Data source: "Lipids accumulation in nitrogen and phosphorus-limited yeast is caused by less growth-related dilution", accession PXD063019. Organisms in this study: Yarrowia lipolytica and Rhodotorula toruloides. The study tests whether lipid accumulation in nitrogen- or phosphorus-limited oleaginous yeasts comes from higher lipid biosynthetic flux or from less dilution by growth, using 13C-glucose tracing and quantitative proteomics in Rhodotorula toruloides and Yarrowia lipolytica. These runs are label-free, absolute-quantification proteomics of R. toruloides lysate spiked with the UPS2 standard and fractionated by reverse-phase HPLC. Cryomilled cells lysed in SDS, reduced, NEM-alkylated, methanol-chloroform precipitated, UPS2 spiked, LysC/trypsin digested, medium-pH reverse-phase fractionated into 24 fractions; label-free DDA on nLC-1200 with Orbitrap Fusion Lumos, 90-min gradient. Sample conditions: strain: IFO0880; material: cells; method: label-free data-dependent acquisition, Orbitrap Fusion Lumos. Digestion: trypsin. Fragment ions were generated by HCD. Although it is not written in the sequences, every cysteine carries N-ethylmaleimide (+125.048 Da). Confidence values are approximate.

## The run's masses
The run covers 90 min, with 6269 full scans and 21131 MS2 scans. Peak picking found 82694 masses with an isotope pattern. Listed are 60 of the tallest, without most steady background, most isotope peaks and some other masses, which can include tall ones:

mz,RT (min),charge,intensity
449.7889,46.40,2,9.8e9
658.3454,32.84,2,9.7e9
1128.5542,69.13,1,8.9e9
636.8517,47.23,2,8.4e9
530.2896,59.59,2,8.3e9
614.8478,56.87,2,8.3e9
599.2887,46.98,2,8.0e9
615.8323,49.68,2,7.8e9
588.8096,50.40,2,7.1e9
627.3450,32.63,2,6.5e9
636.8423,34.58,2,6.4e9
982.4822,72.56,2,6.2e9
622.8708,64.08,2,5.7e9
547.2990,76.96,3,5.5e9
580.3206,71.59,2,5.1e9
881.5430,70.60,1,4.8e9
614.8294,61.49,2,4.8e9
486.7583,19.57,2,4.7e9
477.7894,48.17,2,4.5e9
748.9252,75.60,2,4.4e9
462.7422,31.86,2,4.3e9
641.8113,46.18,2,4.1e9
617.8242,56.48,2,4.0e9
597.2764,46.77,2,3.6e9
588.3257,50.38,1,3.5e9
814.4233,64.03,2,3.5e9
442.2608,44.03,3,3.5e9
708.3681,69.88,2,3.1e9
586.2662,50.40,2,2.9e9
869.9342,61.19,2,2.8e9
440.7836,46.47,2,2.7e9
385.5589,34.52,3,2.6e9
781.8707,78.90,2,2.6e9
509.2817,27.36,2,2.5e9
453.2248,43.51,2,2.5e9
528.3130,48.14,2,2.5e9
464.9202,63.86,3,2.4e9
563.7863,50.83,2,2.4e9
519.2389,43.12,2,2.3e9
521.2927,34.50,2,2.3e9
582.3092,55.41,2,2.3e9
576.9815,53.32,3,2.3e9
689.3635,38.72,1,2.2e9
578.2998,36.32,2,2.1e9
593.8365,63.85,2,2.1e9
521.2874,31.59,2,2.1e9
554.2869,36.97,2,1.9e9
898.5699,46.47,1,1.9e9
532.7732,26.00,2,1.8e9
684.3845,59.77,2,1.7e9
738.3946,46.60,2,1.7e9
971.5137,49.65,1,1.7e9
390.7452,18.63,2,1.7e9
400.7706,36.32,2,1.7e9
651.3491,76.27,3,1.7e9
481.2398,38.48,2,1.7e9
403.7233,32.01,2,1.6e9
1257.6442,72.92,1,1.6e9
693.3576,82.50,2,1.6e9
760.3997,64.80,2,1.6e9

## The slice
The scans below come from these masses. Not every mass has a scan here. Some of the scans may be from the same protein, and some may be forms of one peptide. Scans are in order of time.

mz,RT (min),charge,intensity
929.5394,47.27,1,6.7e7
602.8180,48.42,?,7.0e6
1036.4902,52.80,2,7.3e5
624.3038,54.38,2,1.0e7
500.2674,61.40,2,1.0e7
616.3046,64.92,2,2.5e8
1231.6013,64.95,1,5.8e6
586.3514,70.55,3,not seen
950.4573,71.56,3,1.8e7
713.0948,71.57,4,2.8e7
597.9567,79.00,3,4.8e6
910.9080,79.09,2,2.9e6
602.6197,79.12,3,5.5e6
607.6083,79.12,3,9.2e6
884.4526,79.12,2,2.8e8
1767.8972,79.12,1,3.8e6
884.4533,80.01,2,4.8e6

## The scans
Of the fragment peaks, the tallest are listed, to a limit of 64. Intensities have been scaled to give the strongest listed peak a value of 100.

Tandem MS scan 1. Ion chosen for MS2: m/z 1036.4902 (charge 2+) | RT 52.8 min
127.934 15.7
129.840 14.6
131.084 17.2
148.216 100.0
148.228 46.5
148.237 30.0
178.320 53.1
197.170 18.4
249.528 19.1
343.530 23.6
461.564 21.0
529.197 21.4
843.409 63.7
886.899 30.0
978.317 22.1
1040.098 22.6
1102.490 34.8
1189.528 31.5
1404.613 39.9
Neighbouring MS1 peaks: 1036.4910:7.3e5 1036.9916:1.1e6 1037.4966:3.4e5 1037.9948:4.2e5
Suggested sequence: AIDSPALSQSPTLEGADDER
Certainty: weak
Alternative assignments: none
Source protein: BY PROTMAP: gi|647399587|emb|CDR44466.1| RHTO0S09e04632g1_1 [Rhodosporidium toruloides] (FGENESH: predicted gene_11.156, A0A0K3CJG4), if the peptide is right
Assignments: 843.41: y16²⁺, 1102.49: y10, 1189.53: y11, 1404.61: y13

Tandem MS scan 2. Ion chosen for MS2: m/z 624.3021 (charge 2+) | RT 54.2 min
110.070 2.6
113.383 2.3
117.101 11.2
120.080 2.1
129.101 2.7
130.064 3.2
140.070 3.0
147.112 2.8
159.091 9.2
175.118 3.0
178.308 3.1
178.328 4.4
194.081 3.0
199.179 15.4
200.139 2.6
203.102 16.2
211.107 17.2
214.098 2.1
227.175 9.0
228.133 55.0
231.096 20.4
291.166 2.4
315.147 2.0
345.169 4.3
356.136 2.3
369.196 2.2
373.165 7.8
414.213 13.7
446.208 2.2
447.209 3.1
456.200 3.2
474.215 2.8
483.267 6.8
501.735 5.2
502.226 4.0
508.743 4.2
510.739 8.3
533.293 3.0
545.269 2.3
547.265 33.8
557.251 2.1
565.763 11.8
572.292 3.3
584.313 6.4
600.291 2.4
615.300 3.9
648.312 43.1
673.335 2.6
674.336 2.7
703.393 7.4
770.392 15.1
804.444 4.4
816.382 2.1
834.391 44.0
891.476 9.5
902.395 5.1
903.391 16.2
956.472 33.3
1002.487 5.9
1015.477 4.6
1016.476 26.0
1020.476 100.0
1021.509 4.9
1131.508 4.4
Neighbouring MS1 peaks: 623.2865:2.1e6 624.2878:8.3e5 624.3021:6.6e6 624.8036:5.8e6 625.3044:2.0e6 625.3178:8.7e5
Suggested sequence: VQWWTPM(ox)QR
Certainty: very strong
Alternative assignments: none
Source protein: ATP-dependent 6-phosphofructokinase (RHTO0S_03e10418g, A0A061AT57)
Assignments: 159.09: imm W, 175.12: y1, 200.14: a2, 211.11: b2-NH3, 228.13: b2, 315.15: int(QW), 345.17: int(WW-CO), 373.17: int(WW), 414.21: b3, 456.20: int(WWT-H2O), 474.22: int(WWT), 483.27: y4-CH4SO, 501.74: y7-H2O²⁺, 502.23: y7-NH3²⁺, 510.74: y7²⁺, 547.27: y4, 565.76: y8-H2O²⁺, 584.31: y5-CH4SO, 600.29: b4, 615.30: prec-H2O²⁺, 648.31: y5, 770.39: y6-CH4SO, 816.38: y6-H2O, 834.39: y6, 956.47: y7-CH4SO, 1020.48: y7, 1131.51: y8-NH3

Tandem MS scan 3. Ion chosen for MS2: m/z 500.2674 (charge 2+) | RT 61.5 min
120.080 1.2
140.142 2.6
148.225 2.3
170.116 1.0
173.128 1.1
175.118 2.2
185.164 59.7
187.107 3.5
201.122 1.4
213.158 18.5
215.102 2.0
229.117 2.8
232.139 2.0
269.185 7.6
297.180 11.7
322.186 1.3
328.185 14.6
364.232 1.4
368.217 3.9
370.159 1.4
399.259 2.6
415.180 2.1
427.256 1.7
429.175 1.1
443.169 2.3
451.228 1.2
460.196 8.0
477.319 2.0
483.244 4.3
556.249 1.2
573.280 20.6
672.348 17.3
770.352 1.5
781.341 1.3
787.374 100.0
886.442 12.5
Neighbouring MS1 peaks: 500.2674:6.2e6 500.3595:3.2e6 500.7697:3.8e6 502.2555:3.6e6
Suggested sequence: LVDVLCGR
Certainty: very strong
Alternative assignments: none
Source protein: ATP-dependent 6-phosphofructokinase (RHTO0S_03e10418g, A0A061AT57)
Assignments: 175.12: y1, 185.16: a2, 187.11: int(VD-CO), 213.16: b2, 215.10: int(VD), 232.14: y2, 328.19: b3, 399.26: a4, 427.26: b4, 443.17: y3-NH3, 460.20: y3, 556.25: y4-NH3, 573.28: y4, 672.35: y5, 770.35: y6-NH3, 787.37: y6, 886.44: y7

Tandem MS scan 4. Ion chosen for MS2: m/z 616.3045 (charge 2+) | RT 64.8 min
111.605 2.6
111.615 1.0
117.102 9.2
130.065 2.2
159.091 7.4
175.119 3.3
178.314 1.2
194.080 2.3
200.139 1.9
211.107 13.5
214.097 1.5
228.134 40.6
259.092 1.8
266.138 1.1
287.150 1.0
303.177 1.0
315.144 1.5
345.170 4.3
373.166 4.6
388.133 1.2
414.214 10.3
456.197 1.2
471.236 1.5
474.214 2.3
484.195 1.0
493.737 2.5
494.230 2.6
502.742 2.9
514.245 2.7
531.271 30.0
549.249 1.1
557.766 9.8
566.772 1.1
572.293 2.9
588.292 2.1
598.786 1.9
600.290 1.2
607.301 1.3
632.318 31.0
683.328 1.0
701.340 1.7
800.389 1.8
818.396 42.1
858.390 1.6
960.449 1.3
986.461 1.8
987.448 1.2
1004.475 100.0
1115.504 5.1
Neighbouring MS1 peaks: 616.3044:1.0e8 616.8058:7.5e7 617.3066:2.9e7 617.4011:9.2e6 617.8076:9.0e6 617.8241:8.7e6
Against scan 2, the neutral mass is about 16.00 Da lighter. Recurring here: that scan's b2, b3, b4 and y1. Shifted by that mass, divided by the ion's charge: scan 2's y4 to 531.27, y5 to 632.32, y6 to 818.40, y7 to 1004.48, y7²⁺ to 502.74.
Suggested sequence: VQWWTPMQR
Certainty: very strong
Alternative assignments: none
Source protein: ATP-dependent 6-phosphofructokinase (RHTO0S_03e10418g, A0A061AT57)
Assignments: 159.09: imm W, 175.12: y1, 200.14: a2, 211.11: b2-NH3, 228.13: b2, 266.14: y4²⁺, 287.15: int(QW-CO), 303.18: y2, 315.14: int(QW), 345.17: int(WW-CO), 373.17: int(WW), 414.21: b3, 474.21: int(WWT), 493.74: y7-H2O²⁺, 494.23: y7-NH3²⁺, 502.74: y7²⁺, 514.25: y4-NH3, 531.27: y4, 557.77: y8-H2O²⁺, 566.77: y8²⁺, 572.29: a4, 600.29: b4, 607.30: prec-H2O²⁺, 632.32: y5, 683.33: b5-H2O, 701.34: b5, 800.39: y6-H2O, 818.40: y6, 986.46: y7-H2O, 987.45: y7-NH3, 1004.48: y7, 1115.50: y8-NH3

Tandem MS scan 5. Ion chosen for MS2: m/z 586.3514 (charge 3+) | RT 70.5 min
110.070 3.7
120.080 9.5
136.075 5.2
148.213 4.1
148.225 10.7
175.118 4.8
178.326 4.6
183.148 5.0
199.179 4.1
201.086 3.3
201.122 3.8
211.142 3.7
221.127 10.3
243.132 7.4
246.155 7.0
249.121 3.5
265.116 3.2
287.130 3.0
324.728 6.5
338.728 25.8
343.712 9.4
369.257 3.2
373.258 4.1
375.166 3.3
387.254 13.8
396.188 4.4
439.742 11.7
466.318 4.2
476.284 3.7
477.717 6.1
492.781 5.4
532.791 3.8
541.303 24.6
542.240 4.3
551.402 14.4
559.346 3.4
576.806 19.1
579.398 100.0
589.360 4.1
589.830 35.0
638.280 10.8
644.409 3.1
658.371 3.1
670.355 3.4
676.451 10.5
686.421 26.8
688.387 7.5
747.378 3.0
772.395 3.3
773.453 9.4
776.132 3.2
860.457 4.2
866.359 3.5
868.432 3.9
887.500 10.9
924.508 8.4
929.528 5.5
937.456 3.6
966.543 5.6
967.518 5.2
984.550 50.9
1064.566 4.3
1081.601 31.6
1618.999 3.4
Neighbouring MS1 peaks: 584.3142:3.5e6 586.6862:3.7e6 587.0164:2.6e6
Suggested sequence: LRVPLPPPNSPLSTLR
Certainty: very strong
Alternative assignments: none
Source protein: BAG domain-containing protein (AAT19DRAFT_13298, A0A2T0AE40)
Assignments: 175.12: y1, 183.15: int(PL-CO), 201.12: int(LS), 211.14: int(PL), 338.73: b6²⁺, 343.71: y6²⁺, 369.26: b3, 387.25: b7²⁺, 396.19: int(PPNS), 466.32: b4, 476.28: y4, 492.78: y9²⁺, 532.79: y10-NH3²⁺, 541.30: y10²⁺, 551.40: a5, 579.40: b5, 589.36: y5, 589.83: y11²⁺, 676.45: b6, 686.42: y6, 773.45: y7, 887.50: y8, 966.54: y9-H2O, 967.52: y9-NH3, 984.55: y9, 1064.57: y10-NH3, 1081.60: y10

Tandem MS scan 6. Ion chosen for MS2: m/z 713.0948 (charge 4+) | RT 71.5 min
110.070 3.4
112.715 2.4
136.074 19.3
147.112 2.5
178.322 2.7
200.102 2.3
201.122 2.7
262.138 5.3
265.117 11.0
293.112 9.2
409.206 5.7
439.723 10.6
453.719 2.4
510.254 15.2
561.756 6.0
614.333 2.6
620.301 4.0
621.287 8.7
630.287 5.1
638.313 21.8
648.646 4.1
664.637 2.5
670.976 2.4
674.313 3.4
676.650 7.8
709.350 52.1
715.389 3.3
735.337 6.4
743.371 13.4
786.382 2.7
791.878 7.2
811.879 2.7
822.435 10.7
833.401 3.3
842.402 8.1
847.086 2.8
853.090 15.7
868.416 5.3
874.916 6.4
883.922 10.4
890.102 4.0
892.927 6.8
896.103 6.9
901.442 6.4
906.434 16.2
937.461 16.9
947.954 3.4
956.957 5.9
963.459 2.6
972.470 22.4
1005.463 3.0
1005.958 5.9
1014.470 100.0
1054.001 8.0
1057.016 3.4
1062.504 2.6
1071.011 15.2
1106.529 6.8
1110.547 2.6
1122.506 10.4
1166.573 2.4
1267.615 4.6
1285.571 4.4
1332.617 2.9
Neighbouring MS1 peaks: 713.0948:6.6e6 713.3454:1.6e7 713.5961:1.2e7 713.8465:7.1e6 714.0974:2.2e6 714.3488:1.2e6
Suggested sequence: YELSHLYPEEAHLTTQDLAQTFDK
Certainty: very strong
Alternative assignments: none
Source protein: Histidinol-phosphatase (AAT19DRAFT_10206, A0A2T0A001)
Assignments: 110.07: imm H, 136.07: imm Y, 147.11: y1, 200.10: int(AQ), 201.12: int(LS), 262.14: y2, 265.12: a2, 293.11: b2, 409.21: y3, 453.72: b7²⁺, 510.25: y4, 620.30: y5-H2O, 621.29: y5-NH3, 630.29: b5, 638.31: y5, 648.65: y17³⁺, 676.65: b17³⁺, 709.35: y6, 735.34: b12²⁺, 743.37: b6, 786.38: y20³⁺, 791.88: b13²⁺, 822.44: y7, 833.40: b14-H2O²⁺, 842.40: b14²⁺, 853.09: y22³⁺, 883.92: b15-H2O²⁺, 892.93: b15²⁺, 896.10: y23³⁺, 906.43: b7, 937.46: y8, 947.95: b16-H2O²⁺, 956.96: b16²⁺, 963.46: y17-H2O²⁺, 972.47: y17²⁺, 1005.46: b17-H2O²⁺, 1005.96: b17-NH3²⁺, 1014.47: b17²⁺, 1054.00: y18²⁺, 1062.50: b18-NH3²⁺, 1071.01: b18²⁺, 1106.53: b19²⁺, 1110.55: y19²⁺, 1166.57: y10, 1267.62: y11, 1332.62: b11

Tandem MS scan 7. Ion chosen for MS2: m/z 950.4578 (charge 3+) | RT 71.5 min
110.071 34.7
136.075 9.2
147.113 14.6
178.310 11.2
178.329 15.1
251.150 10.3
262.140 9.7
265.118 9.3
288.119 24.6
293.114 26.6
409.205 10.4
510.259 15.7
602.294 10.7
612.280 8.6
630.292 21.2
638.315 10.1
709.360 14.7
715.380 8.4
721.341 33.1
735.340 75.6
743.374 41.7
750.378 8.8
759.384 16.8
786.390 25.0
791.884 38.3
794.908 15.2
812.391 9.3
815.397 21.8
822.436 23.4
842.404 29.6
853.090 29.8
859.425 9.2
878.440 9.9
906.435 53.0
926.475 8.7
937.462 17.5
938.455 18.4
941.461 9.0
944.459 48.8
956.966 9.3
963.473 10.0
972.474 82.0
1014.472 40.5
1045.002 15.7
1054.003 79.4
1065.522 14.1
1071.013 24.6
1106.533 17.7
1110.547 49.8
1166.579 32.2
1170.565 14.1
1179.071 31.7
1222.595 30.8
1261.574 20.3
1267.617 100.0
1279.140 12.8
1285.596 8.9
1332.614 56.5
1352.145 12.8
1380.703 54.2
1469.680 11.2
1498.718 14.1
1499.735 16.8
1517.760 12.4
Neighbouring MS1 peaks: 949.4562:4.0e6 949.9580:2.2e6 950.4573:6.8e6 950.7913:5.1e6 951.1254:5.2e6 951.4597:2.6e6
Same neutral mass as scan 6, in a different charge state and at about the same time. Recurring here: that scan's y7, y8, y10, y11, y17²⁺, y18²⁺, y19²⁺ and y22³⁺.
Suggested sequence: YELSHLYPEEAHLTTQDLAQTFDK
Certainty: very strong
Alternative assignments: none
Source protein: Histidinol-phosphatase (AAT19DRAFT_10206, A0A2T0A001)
Assignments: 110.07: imm H, 136.08: imm Y, 147.11: y1, 251.15: int(HL), 262.14: y2, 265.12: a2, 293.11: b2, 409.21: y3, 510.26: y4, 602.29: a5, 612.28: b5-H2O, 630.29: b5, 638.32: y5, 709.36: y6, 715.38: a6, 735.34: b12²⁺, 743.37: b6, 750.38: y13-H2O²⁺, 759.38: y13²⁺, 786.39: y14-NH3²⁺, 791.88: b13²⁺, 794.91: y14²⁺, 815.40: y21³⁺, 822.44: y7, 842.40: b14²⁺, 853.09: y22³⁺, 859.43: y15²⁺, 878.44: a7, 906.44: b7, 937.46: y8, 944.46: prec-H2O³⁺, 956.97: b16²⁺, 963.47: y17-H2O²⁺, 972.47: y17²⁺, 1014.47: b17²⁺, 1045.00: y18-H2O²⁺, 1054.00: y18²⁺, 1065.52: y9, 1071.01: b18²⁺, 1106.53: b19²⁺, 1110.55: y19²⁺, 1166.58: y10, 1170.57: b20²⁺, 1179.07: y20²⁺, 1222.60: y21²⁺, 1261.57: b10, 1267.62: y11, 1279.14: y22²⁺, 1332.61: b11, 1352.15: b23²⁺, 1380.70: y12, 1469.68: b12, 1499.74: y13-H2O, 1517.76: y13

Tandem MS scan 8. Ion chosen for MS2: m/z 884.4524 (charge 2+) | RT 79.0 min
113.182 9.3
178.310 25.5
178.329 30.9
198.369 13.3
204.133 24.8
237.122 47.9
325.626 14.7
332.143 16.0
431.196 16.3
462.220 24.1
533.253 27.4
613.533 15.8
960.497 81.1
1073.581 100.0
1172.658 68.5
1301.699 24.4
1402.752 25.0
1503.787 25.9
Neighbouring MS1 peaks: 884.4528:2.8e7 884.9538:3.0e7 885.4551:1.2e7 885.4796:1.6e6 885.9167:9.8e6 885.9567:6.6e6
Suggested sequence: TYTTEVISNILAEEGK
Certainty: very strong
Alternative assignments: none
Source protein: ATP-dependent 6-phosphofructokinase (RHTO0S_03e10418g, A0A061AT57)
Assignments: 204.13: y2, 237.12: a2, 332.14: int(TTE), 462.22: y4, 533.25: y5, 960.50: y9, 1073.58: y10, 1172.66: y11, 1301.70: y12, 1402.75: y13, 1503.79: y14

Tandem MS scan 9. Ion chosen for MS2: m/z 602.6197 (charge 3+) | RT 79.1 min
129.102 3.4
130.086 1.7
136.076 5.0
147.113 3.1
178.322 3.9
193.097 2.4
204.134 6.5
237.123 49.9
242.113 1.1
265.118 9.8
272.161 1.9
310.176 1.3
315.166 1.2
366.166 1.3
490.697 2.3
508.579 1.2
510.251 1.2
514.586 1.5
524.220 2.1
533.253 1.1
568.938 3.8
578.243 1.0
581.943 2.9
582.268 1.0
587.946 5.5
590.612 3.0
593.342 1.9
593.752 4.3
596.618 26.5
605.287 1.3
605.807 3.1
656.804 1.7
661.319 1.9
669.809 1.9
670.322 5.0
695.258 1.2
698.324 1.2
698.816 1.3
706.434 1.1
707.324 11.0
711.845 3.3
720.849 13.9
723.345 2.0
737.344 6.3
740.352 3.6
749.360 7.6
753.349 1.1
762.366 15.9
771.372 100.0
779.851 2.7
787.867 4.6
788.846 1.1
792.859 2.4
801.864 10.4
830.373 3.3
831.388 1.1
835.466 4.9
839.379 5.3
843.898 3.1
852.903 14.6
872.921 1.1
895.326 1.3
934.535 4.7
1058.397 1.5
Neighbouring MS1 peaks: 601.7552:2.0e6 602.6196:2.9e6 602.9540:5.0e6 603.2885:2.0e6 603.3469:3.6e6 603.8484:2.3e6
Suggested sequence: TYTTEVISNILAEEGK with a calcium ion in place of two protons (+37.947 Da); the site is not settled
Certainty: weak
Alternative assignments: none
Source protein: ATP-dependent 6-phosphofructokinase (RHTO0S_03e10418g, A0A061AT57), if the peptide is right
Assignments: 129.10: y1-H2O, 130.09: y1-NH3, 136.08: imm Y, 147.11: y1, 204.13: y2, 237.12: a2, 265.12: b2, 315.17: y3-H2O, 366.17: b3, 514.59: y14³⁺, 533.25: y5, 568.94: y15³⁺, 596.62: prec-H2O³⁺, 661.32: y12-H2O²⁺, 670.32: y12²⁺, 711.85: y13-H2O²⁺, 720.85: y13²⁺, 762.37: y14-H2O²⁺, 771.37: y14²⁺, 843.90: y15-H2O²⁺, 852.90: y15²⁺

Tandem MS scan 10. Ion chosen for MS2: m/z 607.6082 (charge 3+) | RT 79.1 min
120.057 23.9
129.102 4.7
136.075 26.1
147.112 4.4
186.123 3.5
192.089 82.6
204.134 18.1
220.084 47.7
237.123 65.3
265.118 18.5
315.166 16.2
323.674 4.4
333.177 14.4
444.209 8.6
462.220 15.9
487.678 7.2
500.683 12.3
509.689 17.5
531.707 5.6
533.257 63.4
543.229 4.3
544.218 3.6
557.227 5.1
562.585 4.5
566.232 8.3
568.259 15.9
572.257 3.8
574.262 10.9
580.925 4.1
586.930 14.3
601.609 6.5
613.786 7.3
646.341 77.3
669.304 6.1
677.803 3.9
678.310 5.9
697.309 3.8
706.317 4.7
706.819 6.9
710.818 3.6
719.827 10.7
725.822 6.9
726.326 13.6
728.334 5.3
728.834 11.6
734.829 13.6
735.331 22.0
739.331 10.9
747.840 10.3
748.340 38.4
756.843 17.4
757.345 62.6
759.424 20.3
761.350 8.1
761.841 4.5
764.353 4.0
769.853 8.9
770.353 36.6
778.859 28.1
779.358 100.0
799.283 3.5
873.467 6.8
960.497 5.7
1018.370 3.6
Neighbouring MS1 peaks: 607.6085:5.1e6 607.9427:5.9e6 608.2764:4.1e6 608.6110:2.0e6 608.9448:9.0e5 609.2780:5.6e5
Against scan 8, this peptide measures about 52.91 Da heavier. The peaks in common include scan 8's y2, y4, y5 and y9.
Suggested sequence: TYTTEVISNILAEEGK plus an iron(III) ion in place of three protons (+52.911 Da), site not determined
Certainty: strong
Alternative assignments: none
Source protein: ATP-dependent 6-phosphofructokinase (RHTO0S_03e10418g, A0A061AT57)
Assignments: 129.10: y1-H2O, 136.08: imm Y, 147.11: y1, 186.12: y2-H2O, 204.13: y2, 237.12: a2, 265.12: b2, 315.17: y3-H2O, 323.67: y6²⁺, 333.18: y3, 444.21: y4-H2O, 462.22: y4, 533.26: y5, 601.61: prec-H2O³⁺, 646.34: y6, 677.80: y12²⁺, 678.31: y12²⁺+i, 728.33: y13²⁺, 759.42: y7, 769.85: y14-H2O²⁺, 778.86: y14²⁺, 873.47: y8, 960.50: y9

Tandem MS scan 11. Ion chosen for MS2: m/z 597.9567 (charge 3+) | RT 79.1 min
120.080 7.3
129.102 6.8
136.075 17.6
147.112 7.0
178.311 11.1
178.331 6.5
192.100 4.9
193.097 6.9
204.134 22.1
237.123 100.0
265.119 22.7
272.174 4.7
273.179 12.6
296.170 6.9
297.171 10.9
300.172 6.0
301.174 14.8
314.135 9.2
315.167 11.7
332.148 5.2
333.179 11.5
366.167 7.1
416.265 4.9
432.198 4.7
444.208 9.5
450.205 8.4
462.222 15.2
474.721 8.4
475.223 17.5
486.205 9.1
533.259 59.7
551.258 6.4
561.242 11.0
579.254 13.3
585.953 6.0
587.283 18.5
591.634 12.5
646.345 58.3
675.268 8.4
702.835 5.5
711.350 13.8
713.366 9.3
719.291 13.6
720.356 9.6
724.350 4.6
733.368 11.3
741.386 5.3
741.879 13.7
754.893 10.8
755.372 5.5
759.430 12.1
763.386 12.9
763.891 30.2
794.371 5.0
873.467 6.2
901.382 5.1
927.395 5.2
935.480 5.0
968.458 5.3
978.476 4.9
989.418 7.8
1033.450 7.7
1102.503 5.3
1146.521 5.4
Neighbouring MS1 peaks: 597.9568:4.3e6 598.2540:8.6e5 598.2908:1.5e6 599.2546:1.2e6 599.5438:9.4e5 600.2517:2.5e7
Relative to scan 8, this peptide measures about 23.96 Da heavier. Shared peaks include that scan's y2, y4 and y5.
Suggested sequence: TYTTEVISNILAEEGK + an aluminium ion in place of three protons (+23.958 Da) (site open)
Certainty: strong
Alternative assignments: none
Source protein: ATP-dependent 6-phosphofructokinase (RHTO0S_03e10418g, A0A061AT57)
Assignments: 129.10: y1-H2O, 136.08: imm Y, 147.11: y1, 204.13: y2, 237.12: a2, 265.12: b2, 315.17: y3-H2O, 333.18: y3, 366.17: b3, 444.21: y4-H2O, 462.22: y4, 533.26: y5, 646.35: y6, 719.29: b6, 755.37: y14-H2O²⁺, 759.43: y7, 873.47: y8, 901.38: b8-H2O, 1033.45: b9, 1146.52: b10

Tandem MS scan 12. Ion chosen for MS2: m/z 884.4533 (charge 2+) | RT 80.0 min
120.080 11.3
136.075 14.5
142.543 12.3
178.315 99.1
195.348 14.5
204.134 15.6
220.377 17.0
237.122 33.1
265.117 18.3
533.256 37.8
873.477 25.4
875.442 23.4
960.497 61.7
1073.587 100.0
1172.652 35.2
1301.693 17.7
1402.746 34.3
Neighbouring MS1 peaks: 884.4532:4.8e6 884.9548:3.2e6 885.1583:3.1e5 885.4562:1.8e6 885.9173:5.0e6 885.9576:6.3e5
Same precursor as scan 8. The peaks in common include that scan's y2, y5, y9, y10, y11, y12 and y13.
Suggested sequence: TYTTEVISNILAEEGK
Certainty: very strong
Alternative assignments: none
Source protein: ATP-dependent 6-phosphofructokinase (RHTO0S_03e10418g, A0A061AT57)
Assignments: 136.08: imm Y, 204.13: y2, 237.12: a2, 265.12: b2, 533.26: y5, 873.48: y8, 875.44: prec-H2O²⁺, 960.50: y9, 1073.59: y10, 1172.65: y11, 1301.69: y12, 1402.75: y13

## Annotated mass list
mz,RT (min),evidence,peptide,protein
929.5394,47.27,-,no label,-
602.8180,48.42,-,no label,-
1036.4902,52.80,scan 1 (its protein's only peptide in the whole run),AIDSPALSQSPTLEGADDER (uncertain),"BY PROTMAP: gi|647399587|emb|CDR44466.1| RHTO0S09e04632g1_1 [Rhodosporidium toruloides] (A0A0K3CJG4), if the peptide is right (rests on one peptide)"
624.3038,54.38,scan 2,VQWWTPM(ox)QR,ATP-dependent 6-phosphofructokinase (A0A061AT57)
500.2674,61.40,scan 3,LVDVLCGR,ATP-dependent 6-phosphofructokinase (A0A061AT57)
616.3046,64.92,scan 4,VQWWTPMQR,ATP-dependent 6-phosphofructokinase (A0A061AT57)
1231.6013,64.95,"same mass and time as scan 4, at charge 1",VQWWTPMQR,ATP-dependent 6-phosphofructokinase (A0A061AT57)
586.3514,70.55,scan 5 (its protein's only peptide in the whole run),LRVPLPPPNSPLSTLR,BAG domain-containing protein (A0A2T0AE40) (rests on one peptide)
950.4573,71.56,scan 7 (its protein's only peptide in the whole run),YELSHLYPEEAHLTTQDLAQTFDK,Histidinol-phosphatase (A0A2T0A001) (rests on one peptide)
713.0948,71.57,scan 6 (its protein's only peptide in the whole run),YELSHLYPEEAHLTTQDLAQTFDK,Histidinol-phosphatase (A0A2T0A001) (rests on one peptide)
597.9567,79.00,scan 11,TYTTEVISNILAEEGK with an aluminium ion in place of three protons (+23.958 Da) (unlocalised),ATP-dependent 6-phosphofructokinase (A0A061AT57)
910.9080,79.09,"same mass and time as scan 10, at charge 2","TYTTEVISNILAEEGK plus an iron(III) ion in place of three protons (+52.911 Da), site not determined",ATP-dependent 6-phosphofructokinase (A0A061AT57)
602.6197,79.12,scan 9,"TYTTEVISNILAEEGK plus a calcium ion in place of two protons (+37.947 Da), site not determined (only a guess)","ATP-dependent 6-phosphofructokinase (A0A061AT57), if the peptide is right"
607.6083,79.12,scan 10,TYTTEVISNILAEEGK with an iron(III) ion in place of three protons (+52.911 Da) (unlocalised),ATP-dependent 6-phosphofructokinase (A0A061AT57)
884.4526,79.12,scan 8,TYTTEVISNILAEEGK,ATP-dependent 6-phosphofructokinase (A0A061AT57)
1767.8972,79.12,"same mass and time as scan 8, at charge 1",TYTTEVISNILAEEGK,ATP-dependent 6-phosphofructokinase (A0A061AT57)
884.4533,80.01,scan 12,TYTTEVISNILAEEGK,ATP-dependent 6-phosphofructokinase (A0A061AT57)

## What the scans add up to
- Scans 2, 3, 4, 8, 10, 11 and 12: 3 peptides of ATP-dependent 6-phosphofructokinase (RHTO0S_03e10418g, A0A061AT57). These scans cover residues 735-750 and 830-846 of its 871 residues. Scan 9 may belong here too.